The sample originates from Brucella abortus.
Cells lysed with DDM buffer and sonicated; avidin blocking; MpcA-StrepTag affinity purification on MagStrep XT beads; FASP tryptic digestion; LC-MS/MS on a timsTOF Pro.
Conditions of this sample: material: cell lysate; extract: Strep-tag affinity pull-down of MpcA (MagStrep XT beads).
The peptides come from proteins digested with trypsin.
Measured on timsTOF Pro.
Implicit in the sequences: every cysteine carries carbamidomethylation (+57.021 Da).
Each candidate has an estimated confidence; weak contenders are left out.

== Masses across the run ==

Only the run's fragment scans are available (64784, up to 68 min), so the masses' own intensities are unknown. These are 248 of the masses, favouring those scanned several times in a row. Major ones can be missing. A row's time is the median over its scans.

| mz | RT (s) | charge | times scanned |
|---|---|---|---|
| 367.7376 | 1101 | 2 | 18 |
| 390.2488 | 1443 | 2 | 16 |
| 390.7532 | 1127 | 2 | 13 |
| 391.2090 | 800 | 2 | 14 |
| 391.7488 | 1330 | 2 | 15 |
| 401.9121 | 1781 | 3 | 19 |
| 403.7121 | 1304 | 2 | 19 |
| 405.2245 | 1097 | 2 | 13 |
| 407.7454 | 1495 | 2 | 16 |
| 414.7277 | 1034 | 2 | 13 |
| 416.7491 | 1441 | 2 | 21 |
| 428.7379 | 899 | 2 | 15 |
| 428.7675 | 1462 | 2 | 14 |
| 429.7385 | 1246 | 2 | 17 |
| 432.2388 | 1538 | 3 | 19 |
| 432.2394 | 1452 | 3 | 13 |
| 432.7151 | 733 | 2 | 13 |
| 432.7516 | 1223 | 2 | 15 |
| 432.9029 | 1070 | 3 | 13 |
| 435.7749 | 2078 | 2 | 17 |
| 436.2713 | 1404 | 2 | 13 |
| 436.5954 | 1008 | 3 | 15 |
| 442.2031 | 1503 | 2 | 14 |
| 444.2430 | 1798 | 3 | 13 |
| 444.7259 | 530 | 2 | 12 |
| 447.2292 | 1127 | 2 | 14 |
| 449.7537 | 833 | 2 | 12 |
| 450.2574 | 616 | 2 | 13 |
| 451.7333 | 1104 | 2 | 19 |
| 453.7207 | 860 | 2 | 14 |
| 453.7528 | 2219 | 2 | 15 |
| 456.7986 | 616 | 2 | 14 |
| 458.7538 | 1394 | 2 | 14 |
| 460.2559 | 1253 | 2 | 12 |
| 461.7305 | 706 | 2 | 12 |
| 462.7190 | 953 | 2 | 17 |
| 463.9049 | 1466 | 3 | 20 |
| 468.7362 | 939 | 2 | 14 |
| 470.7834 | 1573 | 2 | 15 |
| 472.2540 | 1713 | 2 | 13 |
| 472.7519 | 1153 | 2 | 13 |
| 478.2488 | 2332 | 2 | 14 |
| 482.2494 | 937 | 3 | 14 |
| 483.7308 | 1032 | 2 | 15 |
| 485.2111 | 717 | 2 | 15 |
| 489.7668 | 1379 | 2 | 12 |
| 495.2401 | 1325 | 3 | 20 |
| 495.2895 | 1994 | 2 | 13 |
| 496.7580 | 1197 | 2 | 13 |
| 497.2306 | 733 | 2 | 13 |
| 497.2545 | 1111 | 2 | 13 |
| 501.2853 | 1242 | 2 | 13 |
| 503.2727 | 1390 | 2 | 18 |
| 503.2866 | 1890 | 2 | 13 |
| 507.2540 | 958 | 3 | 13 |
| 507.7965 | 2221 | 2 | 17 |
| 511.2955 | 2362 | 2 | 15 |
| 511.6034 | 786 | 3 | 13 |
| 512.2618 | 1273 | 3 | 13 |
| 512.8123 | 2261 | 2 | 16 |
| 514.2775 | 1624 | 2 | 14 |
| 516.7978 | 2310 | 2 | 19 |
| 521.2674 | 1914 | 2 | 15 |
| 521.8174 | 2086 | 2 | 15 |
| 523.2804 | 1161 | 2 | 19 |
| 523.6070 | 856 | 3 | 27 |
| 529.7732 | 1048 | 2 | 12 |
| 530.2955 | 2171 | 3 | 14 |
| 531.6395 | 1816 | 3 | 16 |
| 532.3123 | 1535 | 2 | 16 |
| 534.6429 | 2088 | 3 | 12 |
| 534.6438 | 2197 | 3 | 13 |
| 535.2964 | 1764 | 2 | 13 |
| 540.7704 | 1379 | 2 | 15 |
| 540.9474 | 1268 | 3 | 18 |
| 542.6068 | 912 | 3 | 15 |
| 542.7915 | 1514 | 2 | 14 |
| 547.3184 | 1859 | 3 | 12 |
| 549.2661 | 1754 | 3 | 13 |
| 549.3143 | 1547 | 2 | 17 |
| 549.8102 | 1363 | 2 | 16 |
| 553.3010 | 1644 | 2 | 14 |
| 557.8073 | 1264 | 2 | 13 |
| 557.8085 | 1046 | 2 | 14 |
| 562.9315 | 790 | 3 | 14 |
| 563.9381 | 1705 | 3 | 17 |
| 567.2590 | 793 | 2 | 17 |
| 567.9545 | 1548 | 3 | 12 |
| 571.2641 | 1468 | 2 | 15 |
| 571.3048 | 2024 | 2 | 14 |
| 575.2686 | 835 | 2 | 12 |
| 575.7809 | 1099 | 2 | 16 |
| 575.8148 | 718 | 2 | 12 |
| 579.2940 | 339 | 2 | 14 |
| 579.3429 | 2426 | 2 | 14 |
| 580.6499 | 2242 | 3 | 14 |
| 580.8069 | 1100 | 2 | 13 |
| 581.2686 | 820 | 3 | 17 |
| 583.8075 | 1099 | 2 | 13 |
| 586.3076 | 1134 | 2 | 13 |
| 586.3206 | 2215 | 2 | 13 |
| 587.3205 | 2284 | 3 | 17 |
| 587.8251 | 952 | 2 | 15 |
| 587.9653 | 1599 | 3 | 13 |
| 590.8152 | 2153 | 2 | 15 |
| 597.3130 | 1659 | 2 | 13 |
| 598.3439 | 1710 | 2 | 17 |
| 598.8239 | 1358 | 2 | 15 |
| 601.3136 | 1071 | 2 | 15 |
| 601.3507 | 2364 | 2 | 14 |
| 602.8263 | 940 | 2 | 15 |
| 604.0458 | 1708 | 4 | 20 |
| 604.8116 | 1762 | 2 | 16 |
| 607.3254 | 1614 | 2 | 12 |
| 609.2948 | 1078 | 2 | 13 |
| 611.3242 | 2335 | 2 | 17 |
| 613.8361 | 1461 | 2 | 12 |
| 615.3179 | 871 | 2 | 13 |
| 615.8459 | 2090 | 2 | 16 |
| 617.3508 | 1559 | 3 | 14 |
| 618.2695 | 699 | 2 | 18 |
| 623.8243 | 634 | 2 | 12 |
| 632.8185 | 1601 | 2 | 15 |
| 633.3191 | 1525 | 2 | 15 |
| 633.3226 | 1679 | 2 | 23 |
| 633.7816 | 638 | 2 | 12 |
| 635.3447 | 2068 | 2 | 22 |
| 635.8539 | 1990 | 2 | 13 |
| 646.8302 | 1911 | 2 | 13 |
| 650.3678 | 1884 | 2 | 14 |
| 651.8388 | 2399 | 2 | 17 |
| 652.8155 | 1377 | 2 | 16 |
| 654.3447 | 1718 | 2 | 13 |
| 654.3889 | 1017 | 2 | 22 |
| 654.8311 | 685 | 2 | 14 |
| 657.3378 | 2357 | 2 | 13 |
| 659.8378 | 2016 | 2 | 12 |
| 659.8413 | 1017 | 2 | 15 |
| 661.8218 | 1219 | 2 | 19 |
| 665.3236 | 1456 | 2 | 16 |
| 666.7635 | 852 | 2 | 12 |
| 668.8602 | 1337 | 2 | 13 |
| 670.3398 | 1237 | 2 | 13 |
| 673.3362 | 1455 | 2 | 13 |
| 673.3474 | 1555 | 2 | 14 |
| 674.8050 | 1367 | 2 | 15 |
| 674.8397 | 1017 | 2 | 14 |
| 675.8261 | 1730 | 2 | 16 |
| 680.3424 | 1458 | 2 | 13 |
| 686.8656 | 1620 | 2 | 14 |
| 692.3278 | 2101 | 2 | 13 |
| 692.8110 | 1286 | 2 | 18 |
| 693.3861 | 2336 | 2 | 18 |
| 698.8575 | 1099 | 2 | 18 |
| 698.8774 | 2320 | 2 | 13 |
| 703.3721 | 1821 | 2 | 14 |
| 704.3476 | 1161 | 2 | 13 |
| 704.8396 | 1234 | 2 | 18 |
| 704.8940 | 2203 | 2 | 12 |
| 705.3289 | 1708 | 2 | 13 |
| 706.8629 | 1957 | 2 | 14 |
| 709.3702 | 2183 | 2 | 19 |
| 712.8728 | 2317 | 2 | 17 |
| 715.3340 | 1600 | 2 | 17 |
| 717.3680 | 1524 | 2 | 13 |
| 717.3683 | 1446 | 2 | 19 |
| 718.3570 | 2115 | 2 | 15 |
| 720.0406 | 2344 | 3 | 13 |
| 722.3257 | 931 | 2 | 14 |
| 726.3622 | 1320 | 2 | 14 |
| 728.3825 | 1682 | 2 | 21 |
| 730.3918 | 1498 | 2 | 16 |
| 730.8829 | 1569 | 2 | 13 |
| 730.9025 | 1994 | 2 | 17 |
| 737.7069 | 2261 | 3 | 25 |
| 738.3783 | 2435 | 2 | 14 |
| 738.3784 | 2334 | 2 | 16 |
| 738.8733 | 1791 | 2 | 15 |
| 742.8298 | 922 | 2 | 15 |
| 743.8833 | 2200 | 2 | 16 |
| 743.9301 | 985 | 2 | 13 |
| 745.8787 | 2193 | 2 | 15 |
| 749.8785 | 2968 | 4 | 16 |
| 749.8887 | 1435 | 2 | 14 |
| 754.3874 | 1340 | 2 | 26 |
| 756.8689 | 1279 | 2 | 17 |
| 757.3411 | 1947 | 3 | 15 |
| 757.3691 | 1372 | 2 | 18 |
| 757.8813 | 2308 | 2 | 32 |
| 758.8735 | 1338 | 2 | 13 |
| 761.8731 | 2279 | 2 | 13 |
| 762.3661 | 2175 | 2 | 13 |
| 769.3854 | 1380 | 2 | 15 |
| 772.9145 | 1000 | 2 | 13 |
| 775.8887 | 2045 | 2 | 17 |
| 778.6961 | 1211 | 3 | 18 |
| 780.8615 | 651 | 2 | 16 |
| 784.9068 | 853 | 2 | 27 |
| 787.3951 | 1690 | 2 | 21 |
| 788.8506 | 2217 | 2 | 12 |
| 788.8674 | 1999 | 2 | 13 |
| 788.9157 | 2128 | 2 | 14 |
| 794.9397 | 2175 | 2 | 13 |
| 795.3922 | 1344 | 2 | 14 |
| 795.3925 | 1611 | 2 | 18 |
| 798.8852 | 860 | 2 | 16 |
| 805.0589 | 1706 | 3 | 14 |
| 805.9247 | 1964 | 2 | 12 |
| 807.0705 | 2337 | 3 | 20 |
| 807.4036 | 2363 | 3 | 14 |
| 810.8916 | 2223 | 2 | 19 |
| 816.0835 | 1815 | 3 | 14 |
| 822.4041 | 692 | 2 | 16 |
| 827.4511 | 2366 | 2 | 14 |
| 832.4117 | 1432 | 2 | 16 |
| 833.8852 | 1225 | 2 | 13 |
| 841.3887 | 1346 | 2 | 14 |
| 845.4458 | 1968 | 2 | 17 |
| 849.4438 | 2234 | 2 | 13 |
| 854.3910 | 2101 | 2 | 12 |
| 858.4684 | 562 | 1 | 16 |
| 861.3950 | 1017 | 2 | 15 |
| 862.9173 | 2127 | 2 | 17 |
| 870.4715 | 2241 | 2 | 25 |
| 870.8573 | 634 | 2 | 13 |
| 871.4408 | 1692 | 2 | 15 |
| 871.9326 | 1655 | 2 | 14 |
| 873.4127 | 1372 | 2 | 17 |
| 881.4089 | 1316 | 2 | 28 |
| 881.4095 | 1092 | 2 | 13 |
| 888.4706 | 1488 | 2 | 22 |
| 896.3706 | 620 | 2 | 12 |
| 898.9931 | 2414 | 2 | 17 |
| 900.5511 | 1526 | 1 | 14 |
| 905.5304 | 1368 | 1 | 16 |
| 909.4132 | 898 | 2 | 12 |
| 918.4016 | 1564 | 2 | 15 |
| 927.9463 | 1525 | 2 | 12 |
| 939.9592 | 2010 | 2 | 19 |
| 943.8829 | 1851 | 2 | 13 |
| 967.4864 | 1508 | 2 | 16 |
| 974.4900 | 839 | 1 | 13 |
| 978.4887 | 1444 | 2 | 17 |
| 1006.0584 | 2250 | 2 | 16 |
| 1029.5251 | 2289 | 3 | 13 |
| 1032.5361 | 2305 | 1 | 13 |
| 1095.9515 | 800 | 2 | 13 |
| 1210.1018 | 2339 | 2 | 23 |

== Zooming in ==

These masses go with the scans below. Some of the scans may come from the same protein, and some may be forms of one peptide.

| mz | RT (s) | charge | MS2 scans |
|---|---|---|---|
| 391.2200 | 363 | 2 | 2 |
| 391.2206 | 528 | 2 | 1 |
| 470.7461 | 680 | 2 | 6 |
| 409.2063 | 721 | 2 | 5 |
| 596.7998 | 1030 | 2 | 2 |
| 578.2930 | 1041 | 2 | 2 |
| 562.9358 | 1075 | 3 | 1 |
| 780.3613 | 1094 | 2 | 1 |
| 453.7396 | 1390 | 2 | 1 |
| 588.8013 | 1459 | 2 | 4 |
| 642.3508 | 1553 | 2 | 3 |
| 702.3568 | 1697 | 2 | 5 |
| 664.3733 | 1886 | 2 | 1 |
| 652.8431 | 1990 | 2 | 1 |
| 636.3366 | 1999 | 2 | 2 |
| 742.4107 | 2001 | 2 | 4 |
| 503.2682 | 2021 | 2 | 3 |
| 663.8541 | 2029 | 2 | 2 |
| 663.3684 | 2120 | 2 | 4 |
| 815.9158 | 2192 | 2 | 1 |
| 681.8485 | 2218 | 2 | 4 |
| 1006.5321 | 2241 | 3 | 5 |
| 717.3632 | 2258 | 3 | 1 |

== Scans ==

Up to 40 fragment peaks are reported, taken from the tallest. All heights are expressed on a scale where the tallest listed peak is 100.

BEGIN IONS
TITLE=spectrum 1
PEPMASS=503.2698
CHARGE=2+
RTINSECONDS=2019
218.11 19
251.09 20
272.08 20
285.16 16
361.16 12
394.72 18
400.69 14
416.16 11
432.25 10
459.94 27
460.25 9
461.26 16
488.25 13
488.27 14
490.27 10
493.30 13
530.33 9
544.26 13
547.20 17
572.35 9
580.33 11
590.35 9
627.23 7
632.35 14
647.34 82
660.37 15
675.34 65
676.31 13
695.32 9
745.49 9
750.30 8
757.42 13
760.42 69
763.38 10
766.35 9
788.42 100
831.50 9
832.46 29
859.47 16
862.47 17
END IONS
Sequence: RFNAWLAQ - highly likely, 85% or other - less likely, 15%
From: Hypothetical spermidine/putrescine ABC transporter, periplasmic spermidine/putrescine-binding protein (BruAb2_0855, Q577D8)
Assigned peaks: 218.11 y2, 675.34 b5, 788.42 b6, 394.72 b6^2, 859.47 b7, 647.34 a5, 760.42 a6

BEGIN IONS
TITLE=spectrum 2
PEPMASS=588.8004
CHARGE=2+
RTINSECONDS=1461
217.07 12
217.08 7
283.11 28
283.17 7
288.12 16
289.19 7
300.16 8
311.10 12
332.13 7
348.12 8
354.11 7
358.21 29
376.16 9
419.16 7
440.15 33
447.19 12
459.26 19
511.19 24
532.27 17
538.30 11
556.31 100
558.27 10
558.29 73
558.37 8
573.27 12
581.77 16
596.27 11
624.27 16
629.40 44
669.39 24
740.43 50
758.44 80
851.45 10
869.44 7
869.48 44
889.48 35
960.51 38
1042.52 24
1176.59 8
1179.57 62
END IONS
Sequence: SEAMEAVAVAAK - almost certain, 99%
From: ATP-dependent helicase (BruAb1_1754, Q57BB2)
Assigned peaks: 289.19 y3, 558.37 y6, 629.40 y7, 758.44 y8, 889.48 y9, 960.51 y10, 217.08 b2, 288.12 b3, 419.16 b4, 740.43 y8-H2O, 1176.59 parent, 332.13 internal EAM

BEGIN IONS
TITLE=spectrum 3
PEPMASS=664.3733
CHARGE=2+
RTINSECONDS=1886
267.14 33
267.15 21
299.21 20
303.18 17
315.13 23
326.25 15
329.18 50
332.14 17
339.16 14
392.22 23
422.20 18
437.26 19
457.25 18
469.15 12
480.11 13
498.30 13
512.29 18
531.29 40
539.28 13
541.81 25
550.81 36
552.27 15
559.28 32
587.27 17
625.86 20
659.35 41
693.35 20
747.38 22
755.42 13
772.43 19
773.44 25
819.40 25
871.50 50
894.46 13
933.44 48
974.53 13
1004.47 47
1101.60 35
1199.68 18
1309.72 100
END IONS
Sequence: QVTQVLENAVAR - almost certain, 99%
From: AcrB/AcrD/AcrF multidrug efflux protein (BruAb1_0303, Q57F78)
Assigned peaks: 659.35 y6, 772.43 y7, 871.50 y8, 550.81 y10^2, 1199.68 y11, 329.18 b3, 457.25 b4, 541.81 y10-H2O^2, 539.28 b5-NH3

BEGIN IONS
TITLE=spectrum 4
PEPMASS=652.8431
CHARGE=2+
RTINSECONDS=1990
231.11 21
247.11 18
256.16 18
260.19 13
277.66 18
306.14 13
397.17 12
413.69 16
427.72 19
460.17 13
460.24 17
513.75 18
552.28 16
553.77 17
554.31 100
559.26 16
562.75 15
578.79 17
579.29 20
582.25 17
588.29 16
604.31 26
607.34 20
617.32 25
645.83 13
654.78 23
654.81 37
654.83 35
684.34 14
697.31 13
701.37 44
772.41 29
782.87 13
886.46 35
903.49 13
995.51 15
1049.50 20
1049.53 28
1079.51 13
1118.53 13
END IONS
Sequence: AAIYNAFPNARP - almost certain, 99%
From: Uncharacterized protein (BruAb2_0871, Q577C3)
Assigned peaks: 554.31 y5, 701.37 y6, 772.41 y7, 886.46 y8, 1049.50 y9, 617.32 y11^2, 256.16 b3, 604.31 b6, 684.34 y6-NH3

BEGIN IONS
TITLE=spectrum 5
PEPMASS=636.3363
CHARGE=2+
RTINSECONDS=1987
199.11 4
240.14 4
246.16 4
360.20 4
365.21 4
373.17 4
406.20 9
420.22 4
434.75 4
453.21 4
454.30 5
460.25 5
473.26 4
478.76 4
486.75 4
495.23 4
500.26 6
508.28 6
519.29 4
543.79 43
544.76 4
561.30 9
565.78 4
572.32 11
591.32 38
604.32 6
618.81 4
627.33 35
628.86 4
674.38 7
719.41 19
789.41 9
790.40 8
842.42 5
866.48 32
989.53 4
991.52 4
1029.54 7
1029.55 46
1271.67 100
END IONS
Sequence: EIYFKPFAEK - highly likely, 90%
From: Hypothetical spermidine/putrescine ABC transporter, periplasmic spermidine/putrescine-binding protein (BruAb2_0855, Q577D8)
Assigned peaks: 591.32 y5, 719.41 y6, 866.48 y7, 1029.54 y8, 406.20 b3, 627.33 parent-H2O^2, 1271.67 parent
Probable second peptide in the scan: IAPTVDLTVDAR, charge 2, m/z 635.85; its peaks: 246.16 y2, 561.30 y5, 674.38 y6, 789.41 y7, 989.53 y9

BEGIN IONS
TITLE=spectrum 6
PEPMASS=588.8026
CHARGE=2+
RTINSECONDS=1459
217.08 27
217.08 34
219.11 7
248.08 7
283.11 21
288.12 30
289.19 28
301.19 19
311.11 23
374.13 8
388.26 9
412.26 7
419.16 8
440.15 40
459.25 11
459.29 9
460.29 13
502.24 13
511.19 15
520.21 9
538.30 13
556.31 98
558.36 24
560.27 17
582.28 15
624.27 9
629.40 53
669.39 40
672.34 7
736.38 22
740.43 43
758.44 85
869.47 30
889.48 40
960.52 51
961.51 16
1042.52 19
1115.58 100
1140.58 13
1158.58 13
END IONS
The same precursor as scan 2 and at about the same time. Shared peaks include that scan's b3, b4, y3, y6, y7, y8, y9 and y10.
Sequence: SEAMEAVAVAAK - almost certain, 99%
From: ATP-dependent helicase (BruAb1_1754, Q57BB2)
Assigned peaks: 289.19 y3, 388.26 y4, 459.29 y5, 558.36 y6, 629.40 y7, 758.44 y8, 889.48 y9, 960.52 y10, 217.08 b2, 288.12 b3, 419.16 b4, 740.43 y8-H2O

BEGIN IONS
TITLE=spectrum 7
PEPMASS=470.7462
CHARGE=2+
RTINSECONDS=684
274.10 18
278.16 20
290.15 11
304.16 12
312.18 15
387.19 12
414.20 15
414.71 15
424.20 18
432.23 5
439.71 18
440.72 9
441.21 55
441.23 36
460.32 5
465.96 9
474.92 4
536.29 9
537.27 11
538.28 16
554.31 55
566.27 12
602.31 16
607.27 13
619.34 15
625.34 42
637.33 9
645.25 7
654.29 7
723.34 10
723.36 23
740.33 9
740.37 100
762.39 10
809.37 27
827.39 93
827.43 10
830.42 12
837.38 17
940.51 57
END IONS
Sequence: LSDALHER - almost certain, 99%
From: ATP-dependent helicase (BruAb1_1754, Q57BB2)
Assigned peaks: 304.16 y2, 441.23 y3, 554.31 y4, 625.34 y5, 740.37 y6, 827.39 y7, 414.20 y7^2, 387.19 b4, 637.33 b6, 424.20 y3-NH3, 536.29 y4-H2O, 537.27 y4-NH3, 723.34 y6-NH3, 274.10 internal SDA

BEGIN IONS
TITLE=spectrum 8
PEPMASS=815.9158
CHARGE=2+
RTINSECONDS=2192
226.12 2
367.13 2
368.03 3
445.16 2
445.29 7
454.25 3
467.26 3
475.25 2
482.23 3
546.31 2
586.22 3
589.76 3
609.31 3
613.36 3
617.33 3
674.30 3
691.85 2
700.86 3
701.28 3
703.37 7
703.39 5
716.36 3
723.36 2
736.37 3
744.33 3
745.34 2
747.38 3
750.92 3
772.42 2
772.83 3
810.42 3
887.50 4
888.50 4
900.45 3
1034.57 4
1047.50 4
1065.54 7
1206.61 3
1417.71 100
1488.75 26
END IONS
Sequence: AAAPNGDFALGSDGVLR - highly likely, 90%
From: ATP-dependent helicase (BruAb1_1754, Q57BB2)
Assigned peaks: 703.37 y7, 887.50 y9, 1034.57 y10, 1206.61 y12, 1417.71 y14, 1488.75 y15, 482.23 b6, 744.33 b8, 700.86 y14-NH3^2, 736.37 y15-NH3^2, 888.50 y9+i

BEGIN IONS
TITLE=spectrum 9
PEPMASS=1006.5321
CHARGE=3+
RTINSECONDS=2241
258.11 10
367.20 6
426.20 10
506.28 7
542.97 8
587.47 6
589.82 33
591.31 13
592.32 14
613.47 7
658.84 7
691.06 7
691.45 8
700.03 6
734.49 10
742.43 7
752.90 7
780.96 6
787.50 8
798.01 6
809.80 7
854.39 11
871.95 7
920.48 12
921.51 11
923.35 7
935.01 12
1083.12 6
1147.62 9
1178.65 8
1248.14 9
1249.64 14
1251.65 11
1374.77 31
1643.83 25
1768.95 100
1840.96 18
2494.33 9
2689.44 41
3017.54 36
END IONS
Sequence: DAAAPVEAEKPAVPPAEPVPAPVVAAEPEAK - about even, 60% or other - about even, 40%
From: ATP-dependent helicase (BruAb1_1754, Q57BB2), if the peptide is right
Assigned peaks: 1178.65 y12, 589.82 y12^2, 1374.77 y14, 1768.95 y18, 2689.44 y27, 258.11 b3, 426.20 b5, 854.39 b9, 1249.64 b13, 1643.83 b17, 920.48 b19^2, 591.31 internal PPAEPV

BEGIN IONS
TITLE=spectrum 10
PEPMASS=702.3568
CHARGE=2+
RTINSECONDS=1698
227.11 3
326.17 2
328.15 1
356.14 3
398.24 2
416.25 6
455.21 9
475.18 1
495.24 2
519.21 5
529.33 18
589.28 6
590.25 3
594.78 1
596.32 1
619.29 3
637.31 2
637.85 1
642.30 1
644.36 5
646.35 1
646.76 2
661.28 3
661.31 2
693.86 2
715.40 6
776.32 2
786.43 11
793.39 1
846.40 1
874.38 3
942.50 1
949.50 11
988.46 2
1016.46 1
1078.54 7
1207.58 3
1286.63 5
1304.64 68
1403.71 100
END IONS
Sequence: VPEEYAADLPTAK - almost certain, 99%
From: Hypothetical spermidine/putrescine ABC transporter, periplasmic spermidine/putrescine-binding protein (BruAb2_0855, Q577D8)
Assigned peaks: 416.25 y4, 529.33 y5, 644.36 y6, 715.40 y7, 786.43 y8, 949.50 y9, 1078.54 y10, 1207.58 y11, 1304.64 y12, 326.17 b3, 455.21 b4, 988.46 b9, 398.24 y4-H2O, 1286.63 y12-H2O, 1403.71 parent, 356.14 internal PEE, 519.21 internal PEEY, 590.25 internal PEEYA, 661.28 internal PEEYAA

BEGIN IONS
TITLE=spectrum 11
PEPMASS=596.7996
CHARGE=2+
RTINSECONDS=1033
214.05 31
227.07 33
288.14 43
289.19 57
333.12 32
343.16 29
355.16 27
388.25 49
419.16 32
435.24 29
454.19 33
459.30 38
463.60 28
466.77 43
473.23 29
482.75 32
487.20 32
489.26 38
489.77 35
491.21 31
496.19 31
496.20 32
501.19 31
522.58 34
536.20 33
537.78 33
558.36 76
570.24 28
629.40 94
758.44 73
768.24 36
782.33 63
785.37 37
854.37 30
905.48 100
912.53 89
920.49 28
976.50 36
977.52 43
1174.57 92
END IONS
Compared with scan 6, this peptide measures about 15.99 Da heavier. The peaks in common include scan 6's y3, y4, y5, y6, y7 and y8. Moved by the same mass: that scan's y9 to 905.48, y10 to 976.50.
Sequence: SEAM(ox)EAVAVAAK - almost certain, 99%
From: ATP-dependent helicase (BruAb1_1754, Q57BB2)
Assigned peaks: 289.19 y3, 388.25 y4, 459.30 y5, 558.36 y6, 629.40 y7, 758.44 y8, 905.48 y9, 976.50 y10, 419.16 internal AM(ox)EA

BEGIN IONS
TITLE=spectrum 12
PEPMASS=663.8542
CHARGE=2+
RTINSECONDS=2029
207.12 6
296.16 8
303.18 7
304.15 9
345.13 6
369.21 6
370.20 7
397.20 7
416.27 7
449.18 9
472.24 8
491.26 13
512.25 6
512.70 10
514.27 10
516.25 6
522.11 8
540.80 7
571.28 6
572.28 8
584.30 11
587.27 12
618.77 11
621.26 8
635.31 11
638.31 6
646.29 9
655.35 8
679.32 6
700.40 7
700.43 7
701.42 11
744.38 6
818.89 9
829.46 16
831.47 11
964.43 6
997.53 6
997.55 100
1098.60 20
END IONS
Sequence: DLTPAEVGQIAGR - almost certain, 99%
From: ATP-dependent helicase (BruAb1_1754, Q57BB2)
Assigned peaks: 303.18 y3, 416.27 y4, 700.40 y7, 829.46 y8, 997.55 y10, 1098.60 y11, 540.80 y11-H2O^2, 655.35 parent-NH3^2

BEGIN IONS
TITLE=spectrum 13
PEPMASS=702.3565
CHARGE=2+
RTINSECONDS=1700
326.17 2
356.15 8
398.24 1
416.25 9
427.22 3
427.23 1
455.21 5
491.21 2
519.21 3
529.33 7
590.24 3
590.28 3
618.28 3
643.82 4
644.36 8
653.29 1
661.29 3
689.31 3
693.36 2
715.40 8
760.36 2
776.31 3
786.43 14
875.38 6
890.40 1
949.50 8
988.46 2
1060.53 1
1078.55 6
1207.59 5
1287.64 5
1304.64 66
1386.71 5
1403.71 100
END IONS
The same precursor as scan 10 and at about the same time. The peaks in common include that scan's y5, y6, y7, y8, y9, y10, y11 and y12.
Sequence: VPEEYAADLPTAK - almost certain, 99%
From: Hypothetical spermidine/putrescine ABC transporter, periplasmic spermidine/putrescine-binding protein (BruAb2_0855, Q577D8)
Assigned peaks: 416.25 y4, 529.33 y5, 644.36 y6, 715.40 y7, 786.43 y8, 949.50 y9, 1078.55 y10, 1207.59 y11, 1304.64 y12, 326.17 b3, 455.21 b4, 618.28 b5, 689.31 b6, 760.36 b7, 875.38 b8, 988.46 b9, 398.24 y4-H2O, 1060.53 y10-H2O, 643.82 y12-H2O^2, 427.22 a4, 590.28 a5, 693.36 parent-H2O^2, 1403.71 parent, 356.15 internal PEE, 519.21 internal PEEY, 590.24 internal PEEYA, 661.29 internal PEEYAA

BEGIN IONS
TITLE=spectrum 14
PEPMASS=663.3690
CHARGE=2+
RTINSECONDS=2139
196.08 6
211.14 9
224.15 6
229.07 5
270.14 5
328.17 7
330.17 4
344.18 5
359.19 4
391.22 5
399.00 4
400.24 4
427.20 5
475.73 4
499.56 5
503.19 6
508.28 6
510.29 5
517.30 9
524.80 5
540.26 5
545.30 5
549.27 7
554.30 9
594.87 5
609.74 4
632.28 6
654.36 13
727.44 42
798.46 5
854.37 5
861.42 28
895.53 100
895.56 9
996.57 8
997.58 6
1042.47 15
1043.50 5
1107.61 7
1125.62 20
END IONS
Sequence: SLETPAPIEGLAK - almost certain, 99%
From: ATP-dependent helicase (BruAb1_1754, Q57BB2)
Assigned peaks: 517.30 y5, 727.44 y7, 798.46 y8, 895.53 y9, 996.57 y10, 1125.62 y11, 330.17 b3, 391.22 y8-NH3^2, 1107.61 y11-H2O, 554.30 y11-H2O^2, 654.36 parent-H2O^2, 211.14 internal PI, 270.14 internal TPA, 508.28 internal PAPIE, 510.29 internal PIEGL

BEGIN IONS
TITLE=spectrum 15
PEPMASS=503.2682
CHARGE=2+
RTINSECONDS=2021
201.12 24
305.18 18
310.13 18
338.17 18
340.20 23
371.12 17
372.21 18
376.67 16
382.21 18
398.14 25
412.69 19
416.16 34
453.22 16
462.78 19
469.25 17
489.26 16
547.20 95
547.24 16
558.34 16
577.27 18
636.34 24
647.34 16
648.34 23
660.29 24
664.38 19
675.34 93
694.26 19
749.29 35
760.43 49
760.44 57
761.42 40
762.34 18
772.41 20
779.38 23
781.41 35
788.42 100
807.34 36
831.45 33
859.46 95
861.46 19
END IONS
Same precursor as scan 1 and at about the same time. Shared peaks include scan 1's b5, b6 and b7.
Sequence: RFNAWLAQ - highly likely, 85% or other - less likely, 15%
From: Hypothetical spermidine/putrescine ABC transporter, periplasmic spermidine/putrescine-binding protein (BruAb2_0855, Q577D8)
Assigned peaks: 489.26 b4, 675.34 b5, 338.17 b5^2, 788.42 b6, 859.46 b7, 647.34 a5, 760.43 a6

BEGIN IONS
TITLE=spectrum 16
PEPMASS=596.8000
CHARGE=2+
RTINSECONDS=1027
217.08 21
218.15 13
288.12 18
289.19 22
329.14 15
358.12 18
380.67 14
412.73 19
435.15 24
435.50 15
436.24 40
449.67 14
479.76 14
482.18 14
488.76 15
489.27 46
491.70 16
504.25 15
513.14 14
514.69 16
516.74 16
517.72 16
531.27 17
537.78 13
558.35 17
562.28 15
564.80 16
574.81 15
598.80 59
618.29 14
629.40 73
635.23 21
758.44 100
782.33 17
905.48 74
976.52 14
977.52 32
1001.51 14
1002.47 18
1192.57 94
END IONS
Same precursor as scan 11 and at about the same time. Recurring here: that scan's y3, y6, y7, y8, y9 and y10.
Sequence: SEAM(ox)EAVAVAAK - almost certain, 99%
From: ATP-dependent helicase (BruAb1_1754, Q57BB2)
Assigned peaks: 218.15 y2, 289.19 y3, 558.35 y6, 629.40 y7, 758.44 y8, 905.48 y9, 976.52 y10, 488.76 y10^2, 217.08 b2, 288.12 b3, 435.15 b4, 635.23 b6, 479.76 y10-H2O^2

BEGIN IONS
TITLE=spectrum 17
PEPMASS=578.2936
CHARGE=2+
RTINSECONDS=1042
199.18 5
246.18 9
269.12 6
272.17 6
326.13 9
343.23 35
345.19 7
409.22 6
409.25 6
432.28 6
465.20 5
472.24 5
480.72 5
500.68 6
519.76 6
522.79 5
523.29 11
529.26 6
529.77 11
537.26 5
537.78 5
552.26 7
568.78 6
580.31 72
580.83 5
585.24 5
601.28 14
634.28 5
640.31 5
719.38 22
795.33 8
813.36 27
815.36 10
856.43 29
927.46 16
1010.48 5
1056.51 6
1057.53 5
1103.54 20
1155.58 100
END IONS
Sequence: VEAHNFDPVK - almost certain, 99%
From: ATP-dependent helicase (BruAb1_1754, Q57BB2)
Assigned peaks: 246.18 y2, 343.23 y3, 719.38 y6, 856.43 y7, 927.46 y8, 1056.51 y9, 813.36 b7, 519.76 y9-H2O^2, 1155.58 parent

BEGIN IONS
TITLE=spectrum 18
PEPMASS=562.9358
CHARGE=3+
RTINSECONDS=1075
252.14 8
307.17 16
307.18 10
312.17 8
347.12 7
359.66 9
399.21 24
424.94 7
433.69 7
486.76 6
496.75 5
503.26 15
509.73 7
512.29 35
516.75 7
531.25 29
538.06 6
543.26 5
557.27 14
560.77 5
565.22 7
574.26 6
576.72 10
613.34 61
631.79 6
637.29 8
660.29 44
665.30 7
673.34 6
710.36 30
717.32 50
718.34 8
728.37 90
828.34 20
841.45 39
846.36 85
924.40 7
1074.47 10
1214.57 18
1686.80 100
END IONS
Sequence: RADSTEGEIDTLSHR - highly likely, 90%
From: ATP-dependent helicase (BruAb1_1754, Q57BB2)
Assigned peaks: 399.21 y3, 512.29 y4, 613.34 y5, 307.18 y5^2, 728.37 y6, 841.45 y7, 531.25 b5, 660.29 b6, 717.32 b7, 846.36 b8, 1074.47 b10, 710.36 y6-H2O, 828.34 b8-H2O, 503.26 a5, 557.27 parent-NH3^3, 1686.80 parent

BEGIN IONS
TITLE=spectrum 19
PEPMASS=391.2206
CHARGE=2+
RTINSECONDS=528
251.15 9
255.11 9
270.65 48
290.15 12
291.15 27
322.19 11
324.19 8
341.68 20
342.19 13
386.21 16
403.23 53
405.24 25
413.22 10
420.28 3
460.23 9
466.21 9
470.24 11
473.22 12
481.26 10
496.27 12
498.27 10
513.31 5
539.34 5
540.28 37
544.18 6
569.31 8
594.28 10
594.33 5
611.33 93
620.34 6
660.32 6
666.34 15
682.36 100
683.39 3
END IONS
Sequence: VAAHIDR - almost certain, 99%
From: ATP-dependent helicase (BruAb1_1754, Q57BB2)
Assigned peaks: 290.15 y2, 403.23 y3, 540.28 y4, 270.65 y4^2, 611.33 y5, 682.36 y6, 341.68 y6^2, 386.21 y3-NH3, 251.15 internal HI, 322.19 internal AHI

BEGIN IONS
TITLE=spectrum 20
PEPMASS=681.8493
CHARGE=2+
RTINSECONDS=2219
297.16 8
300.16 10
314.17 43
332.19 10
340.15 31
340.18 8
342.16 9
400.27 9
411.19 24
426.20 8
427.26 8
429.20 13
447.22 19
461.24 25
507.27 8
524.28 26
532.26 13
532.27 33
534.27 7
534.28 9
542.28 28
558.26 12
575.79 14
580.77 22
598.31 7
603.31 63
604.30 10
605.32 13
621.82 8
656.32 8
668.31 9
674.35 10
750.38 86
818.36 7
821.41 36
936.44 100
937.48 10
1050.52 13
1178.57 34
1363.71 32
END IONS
Sequence: LAELDAFAAEAGGK - almost certain, 99%
From: ATP-dependent helicase (BruAb1_1754, Q57BB2)
Assigned peaks: 332.19 y4, 461.24 y5, 532.27 y6, 603.31 y7, 750.38 y8, 821.41 y9, 936.44 y10, 1178.57 y12, 314.17 b3, 427.26 b4, 542.28 b5, 524.28 b5-H2O, 300.16 internal LDA, 429.20 internal AELD, 447.22 internal LDAF

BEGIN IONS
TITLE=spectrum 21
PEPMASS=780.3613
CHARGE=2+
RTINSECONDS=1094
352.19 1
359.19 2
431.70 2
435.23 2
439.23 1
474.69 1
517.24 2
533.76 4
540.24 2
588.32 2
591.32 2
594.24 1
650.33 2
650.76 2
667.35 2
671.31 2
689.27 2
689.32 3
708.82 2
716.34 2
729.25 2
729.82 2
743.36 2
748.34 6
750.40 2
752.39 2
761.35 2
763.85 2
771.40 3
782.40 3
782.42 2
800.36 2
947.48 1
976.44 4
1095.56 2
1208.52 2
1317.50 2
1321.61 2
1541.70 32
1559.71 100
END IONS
Sequence: HTLTMSEAADEAQR - highly likely, 90%
From: Uncharacterized protein (BruAb2_0871, Q577C3)
Assigned peaks: 689.32 y6, 976.44 y9, 1208.52 y11, 1321.61 y12, 352.19 b3, 671.31 b6, 800.36 b7, 435.23 b4-H2O, 1559.71 parent

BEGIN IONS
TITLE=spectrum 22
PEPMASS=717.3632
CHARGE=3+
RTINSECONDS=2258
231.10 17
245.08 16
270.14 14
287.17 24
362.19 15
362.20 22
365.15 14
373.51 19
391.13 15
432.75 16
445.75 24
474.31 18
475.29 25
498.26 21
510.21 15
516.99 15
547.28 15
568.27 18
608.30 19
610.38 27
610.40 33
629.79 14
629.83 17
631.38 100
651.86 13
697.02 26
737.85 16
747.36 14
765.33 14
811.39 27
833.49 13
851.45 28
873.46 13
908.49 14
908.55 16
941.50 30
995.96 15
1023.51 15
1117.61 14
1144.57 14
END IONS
Sequence: TGKPLLDESWDGGYGVIQSK - highly likely, 90%
From: Hypothetical spermidine/putrescine ABC transporter, periplasmic spermidine/putrescine-binding protein (BruAb2_0855, Q577D8)
Assigned peaks: 362.20 y3, 475.29 y4, 631.38 y6, 851.45 y8, 908.49 y9, 1023.51 y10, 287.17 b3, 610.40 b6, 941.50 b9, 445.75 y9-H2O^2, 270.14 b3-NH3, 245.08 internal DE

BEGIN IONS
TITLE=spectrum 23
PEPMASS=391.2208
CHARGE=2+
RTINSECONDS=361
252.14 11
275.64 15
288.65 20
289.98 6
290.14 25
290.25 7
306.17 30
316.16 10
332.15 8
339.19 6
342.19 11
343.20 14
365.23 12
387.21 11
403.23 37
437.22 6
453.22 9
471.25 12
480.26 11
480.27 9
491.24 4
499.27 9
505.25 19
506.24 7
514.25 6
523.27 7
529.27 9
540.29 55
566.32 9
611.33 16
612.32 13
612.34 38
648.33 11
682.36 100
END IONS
Same precursor as scan 19, but 3 min earlier. Shared peaks include that scan's y2, y3, y4, y5 and y6.
Sequence: VAAHIDR - almost certain, 99%
From: ATP-dependent helicase (BruAb1_1754, Q57BB2)
Assigned peaks: 290.14 y2, 403.23 y3, 540.29 y4, 611.33 y5, 306.17 y5^2, 682.36 y6, 523.27 y4-NH3, 437.22 internal AHID

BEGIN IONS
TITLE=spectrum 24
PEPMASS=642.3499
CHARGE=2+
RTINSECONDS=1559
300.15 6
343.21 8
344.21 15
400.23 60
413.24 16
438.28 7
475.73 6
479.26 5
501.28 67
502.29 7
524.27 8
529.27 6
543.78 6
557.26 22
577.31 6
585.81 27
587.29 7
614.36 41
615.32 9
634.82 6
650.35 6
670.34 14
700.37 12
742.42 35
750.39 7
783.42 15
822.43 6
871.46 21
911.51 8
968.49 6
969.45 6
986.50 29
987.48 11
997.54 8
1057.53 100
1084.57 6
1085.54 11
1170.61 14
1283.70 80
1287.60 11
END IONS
Sequence: ILADEQLTGPAR - almost certain, 99%
From: ATP-dependent helicase (BruAb1_1754, Q57BB2)
Assigned peaks: 343.21 y3, 400.23 y4, 501.28 y5, 614.36 y6, 742.42 y7, 871.46 y8, 986.50 y9, 1057.53 y10, 529.27 y10^2, 1170.61 y11, 585.81 y11^2, 413.24 b4, 670.34 b6, 783.42 b7, 968.49 y9-H2O, 969.45 y9-NH3, 524.27 b5-H2O, 1283.70 parent

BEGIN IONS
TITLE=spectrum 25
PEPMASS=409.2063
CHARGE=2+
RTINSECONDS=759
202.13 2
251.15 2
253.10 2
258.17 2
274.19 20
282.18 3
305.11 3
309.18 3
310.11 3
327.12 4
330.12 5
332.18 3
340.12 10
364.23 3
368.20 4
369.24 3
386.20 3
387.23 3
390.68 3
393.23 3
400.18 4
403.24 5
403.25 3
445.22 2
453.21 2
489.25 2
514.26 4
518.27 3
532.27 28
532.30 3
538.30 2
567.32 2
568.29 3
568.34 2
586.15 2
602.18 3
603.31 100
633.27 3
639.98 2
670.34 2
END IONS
Sequence: DVAEEVR - almost certain, 99%
From: ATP-dependent helicase (BruAb1_1754, Q57BB2)
Assigned peaks: 274.19 y2, 403.24 y3, 532.27 y4, 603.31 y5, 386.20 y3-NH3, 514.26 y4-H2O

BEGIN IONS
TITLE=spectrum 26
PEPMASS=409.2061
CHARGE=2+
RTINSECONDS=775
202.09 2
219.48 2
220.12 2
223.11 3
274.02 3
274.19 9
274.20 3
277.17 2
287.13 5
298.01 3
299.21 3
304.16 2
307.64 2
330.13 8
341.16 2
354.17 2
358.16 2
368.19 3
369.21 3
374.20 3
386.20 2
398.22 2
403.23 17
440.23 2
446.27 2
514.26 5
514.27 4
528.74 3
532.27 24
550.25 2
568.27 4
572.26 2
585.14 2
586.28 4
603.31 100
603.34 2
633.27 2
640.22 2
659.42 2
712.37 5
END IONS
The same precursor as scan 25 and at about the same time. The peaks in common include that scan's y2, y3, y4 and y5.
Sequence: DVAEEVR - almost certain, 99%
From: ATP-dependent helicase (BruAb1_1754, Q57BB2)
Assigned peaks: 274.19 y2, 403.23 y3, 532.27 y4, 603.31 y5, 386.20 y3-NH3, 514.26 y4-H2O, 586.28 y5-NH3, 330.13 internal AEE, 358.16 internal EEV

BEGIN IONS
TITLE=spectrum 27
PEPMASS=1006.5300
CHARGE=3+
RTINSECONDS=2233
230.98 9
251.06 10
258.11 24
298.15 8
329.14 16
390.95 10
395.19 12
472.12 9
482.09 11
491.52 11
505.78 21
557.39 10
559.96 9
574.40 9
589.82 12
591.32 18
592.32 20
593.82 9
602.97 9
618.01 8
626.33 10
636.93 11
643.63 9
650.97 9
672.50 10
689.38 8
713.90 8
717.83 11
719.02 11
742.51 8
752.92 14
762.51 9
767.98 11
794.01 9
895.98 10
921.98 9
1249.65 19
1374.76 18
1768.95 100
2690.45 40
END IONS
Sequence: DAAAPVEAEKPAVPPAEPVPAPVVAAEPEAK - about even, 60% or other - about even, 40%
From: ATP-dependent helicase (BruAb1_1754, Q57BB2), if the peptide is right
Assigned peaks: 505.78 y10^2, 589.82 y12^2, 1374.76 y14, 1768.95 y18, 258.11 b3, 329.14 b4, 1249.65 b13, 395.19 internal PPAE, 591.32 internal PPAEPV

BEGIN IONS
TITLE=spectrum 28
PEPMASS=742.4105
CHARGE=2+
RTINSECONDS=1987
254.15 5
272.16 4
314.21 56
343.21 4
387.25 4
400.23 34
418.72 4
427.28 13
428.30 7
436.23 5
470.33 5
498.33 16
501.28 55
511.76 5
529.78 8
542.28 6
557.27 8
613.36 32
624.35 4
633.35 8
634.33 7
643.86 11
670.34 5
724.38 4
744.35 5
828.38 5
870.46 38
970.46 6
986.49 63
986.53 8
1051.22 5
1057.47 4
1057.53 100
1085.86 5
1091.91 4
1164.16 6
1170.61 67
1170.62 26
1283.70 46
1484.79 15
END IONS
Compared with scan 24, the neutral mass is about 200.12 Da heavier. The peaks in common include that scan's y3, y4, y5, y9, y10 and y11. Shifted by that mass: that scan's b4 to 613.36 (b6 here), b6 to 870.46 (b8 here).
Sequence: TVILADEQLTGPAR - almost certain, 99%
From: ATP-dependent helicase (BruAb1_1754, Q57BB2)
Assigned peaks: 343.21 y3, 400.23 y4, 501.28 y5, 436.23 y8^2, 986.49 y9, 1057.53 y10, 1170.61 y11, 1283.70 y12, 314.21 b3, 427.28 b4, 498.33 b5, 613.36 b6, 870.46 b8, 633.35 y12-H2O^2, 724.38 b7-H2O, 470.33 a5, 272.16 internal LTG

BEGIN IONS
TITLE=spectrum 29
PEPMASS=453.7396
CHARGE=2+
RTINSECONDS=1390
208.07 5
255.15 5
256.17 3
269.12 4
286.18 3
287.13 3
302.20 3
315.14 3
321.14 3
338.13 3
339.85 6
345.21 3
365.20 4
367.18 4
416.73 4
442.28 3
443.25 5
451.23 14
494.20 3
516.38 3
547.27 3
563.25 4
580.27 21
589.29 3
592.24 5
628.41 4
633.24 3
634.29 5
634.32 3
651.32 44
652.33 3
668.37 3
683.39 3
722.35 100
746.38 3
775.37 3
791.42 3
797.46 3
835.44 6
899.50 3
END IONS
Sequence: ALAAEFER - almost certain, 99%
From: ATP-dependent helicase (BruAb1_1754, Q57BB2)
Assigned peaks: 451.23 y3, 580.27 y4, 651.32 y5, 722.35 y6, 835.44 y7, 256.17 b3, 287.13 y2-NH3, 563.25 y4-NH3, 634.29 y5-NH3

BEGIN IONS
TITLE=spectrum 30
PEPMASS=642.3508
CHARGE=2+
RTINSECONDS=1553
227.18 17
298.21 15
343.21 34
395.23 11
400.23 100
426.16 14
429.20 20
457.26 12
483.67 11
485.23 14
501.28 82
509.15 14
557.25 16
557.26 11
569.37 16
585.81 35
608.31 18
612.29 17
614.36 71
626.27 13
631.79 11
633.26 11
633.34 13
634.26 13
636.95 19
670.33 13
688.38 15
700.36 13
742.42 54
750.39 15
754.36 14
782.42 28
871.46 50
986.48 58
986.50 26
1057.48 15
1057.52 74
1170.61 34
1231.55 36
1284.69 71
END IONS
Same precursor as scan 24 and at about the same time. Shared peaks include that scan's y5, y6, y7, y8, y9, y10, y11 and y11^2.
Sequence: ILADEQLTGPAR - almost certain, 99%
From: ATP-dependent helicase (BruAb1_1754, Q57BB2)
Assigned peaks: 343.21 y3, 400.23 y4, 501.28 y5, 614.36 y6, 742.42 y7, 871.46 y8, 986.48 y9, 1057.52 y10, 1170.61 y11, 585.81 y11^2, 298.21 b3, 485.23 y9-NH3^2, 395.23 b4-H2O, 633.34 parent-H2O^2, 429.20 internal LADE

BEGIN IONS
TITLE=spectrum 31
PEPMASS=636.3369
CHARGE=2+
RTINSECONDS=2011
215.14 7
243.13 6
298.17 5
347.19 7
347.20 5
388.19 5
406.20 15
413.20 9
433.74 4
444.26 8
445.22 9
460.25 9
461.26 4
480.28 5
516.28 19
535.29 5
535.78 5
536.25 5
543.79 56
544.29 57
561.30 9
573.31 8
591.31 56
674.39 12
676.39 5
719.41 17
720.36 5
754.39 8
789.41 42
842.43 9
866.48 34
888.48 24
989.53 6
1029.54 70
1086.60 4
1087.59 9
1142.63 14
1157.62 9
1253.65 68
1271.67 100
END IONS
Same precursor as scan 5 and at about the same time. Recurring here: that scan's b3, y5, y6, y7 and y8.
Sequence: EIYFKPFAEK - almost certain, 99%
From: Hypothetical spermidine/putrescine ABC transporter, periplasmic spermidine/putrescine-binding protein (BruAb2_0855, Q577D8)
Assigned peaks: 347.19 y3, 591.31 y5, 719.41 y6, 866.48 y7, 433.74 y7^2, 1029.54 y8, 1142.63 y9, 243.13 b2, 406.20 b3, 573.31 y5-H2O, 215.14 a2, 1271.67 parent, 444.26 internal KPFA
Probable second peptide in the scan: IAPTVDLTVDAR, charge 2, m/z 635.85; its peaks: 460.25 y4, 789.41 y7, 888.48 y8, 989.53 y9, 1157.62 y11

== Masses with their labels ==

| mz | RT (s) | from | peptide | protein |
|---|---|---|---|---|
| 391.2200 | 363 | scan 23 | VAAHIDR | ATP-dependent helicase (Q57BB2) |
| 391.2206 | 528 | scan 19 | VAAHIDR | ATP-dependent helicase (Q57BB2) |
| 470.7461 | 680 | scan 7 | LSDALHER | ATP-dependent helicase (Q57BB2) |
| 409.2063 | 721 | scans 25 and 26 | DVAEEVR | ATP-dependent helicase (Q57BB2) |
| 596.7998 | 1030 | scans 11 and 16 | SEAM(ox)EAVAVAAK | ATP-dependent helicase (Q57BB2) |
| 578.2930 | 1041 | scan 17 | VEAHNFDPVK | ATP-dependent helicase (Q57BB2) |
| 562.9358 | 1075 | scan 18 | RADSTEGEIDTLSHR | ATP-dependent helicase (Q57BB2) |
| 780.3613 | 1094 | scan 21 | HTLTMSEAADEAQR | Uncharacterized protein (Q577C3) |
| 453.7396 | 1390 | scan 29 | ALAAEFER | ATP-dependent helicase (Q57BB2) |
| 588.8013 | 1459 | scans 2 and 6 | SEAMEAVAVAAK | ATP-dependent helicase (Q57BB2) |
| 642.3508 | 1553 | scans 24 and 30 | ILADEQLTGPAR | ATP-dependent helicase (Q57BB2) |
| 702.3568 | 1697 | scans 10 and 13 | VPEEYAADLPTAK | Hypothetical spermidine/putrescine ABC transporter, periplasmic spermidine/putrescine-binding protein (Q577D8) |
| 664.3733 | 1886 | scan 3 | QVTQVLENAVAR | AcrB/AcrD/AcrF multidrug efflux protein (Q57F78) |
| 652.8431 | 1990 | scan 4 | AAIYNAFPNARP | Uncharacterized protein (Q577C3) |
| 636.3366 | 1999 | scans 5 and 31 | EIYFKPFAEK | Hypothetical spermidine/putrescine ABC transporter, periplasmic spermidine/putrescine-binding protein (Q577D8) |
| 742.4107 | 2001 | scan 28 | TVILADEQLTGPAR | ATP-dependent helicase (Q57BB2) |
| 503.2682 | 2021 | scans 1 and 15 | RFNAWLAQ | Hypothetical spermidine/putrescine ABC transporter, periplasmic spermidine/putrescine-binding protein (Q577D8) |
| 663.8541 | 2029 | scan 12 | DLTPAEVGQIAGR | ATP-dependent helicase (Q57BB2) |
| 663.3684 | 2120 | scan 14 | SLETPAPIEGLAK | ATP-dependent helicase (Q57BB2) |
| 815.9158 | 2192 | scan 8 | AAAPNGDFALGSDGVLR | ATP-dependent helicase (Q57BB2) |
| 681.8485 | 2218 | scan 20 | LAELDAFAAEAGGK | ATP-dependent helicase (Q57BB2) |
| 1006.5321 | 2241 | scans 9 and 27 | DAAAPVEAEKPAVPPAEPVPAPVVAAEPEAK (uncertain) | ATP-dependent helicase (Q57BB2), if the peptide is right |
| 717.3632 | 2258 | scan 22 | TGKPLLDESWDGGYGVIQSK | Hypothetical spermidine/putrescine ABC transporter, periplasmic spermidine/putrescine-binding protein (Q577D8) |

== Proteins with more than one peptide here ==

- Scans 1, 5, 10, 13, 15, 22 and 31: 4 peptides of Hypothetical spermidine/putrescine ABC transporter, periplasmic spermidine/putrescine-binding protein (BruAb2_0855, Q577D8). These scans cover residues 43-72, 305-317 and 341-348 of its 348 residues.
- Scans 2, 6, 7, 8, 11, 12, 14, 16, 17, 18, 19, 20, 23, 24, 25, 26, 28, 29 and 30: 13 peptides of ATP-dependent helicase (BruAb1_1754, Q57BB2). These scans cover residues 260-272, 299-308, 328-340, 417-431, 465-472, 541-548, 554-570, 590-603, 606-612, 656-662 and 815-840 of its 1028 residues. Scans 9 and 27 may belong here too.
- Scans 4 and 21: 2 peptides of Uncharacterized protein (BruAb2_0871, Q577C3). These scans cover residues 56-69 and 92-103 of its 103 residues.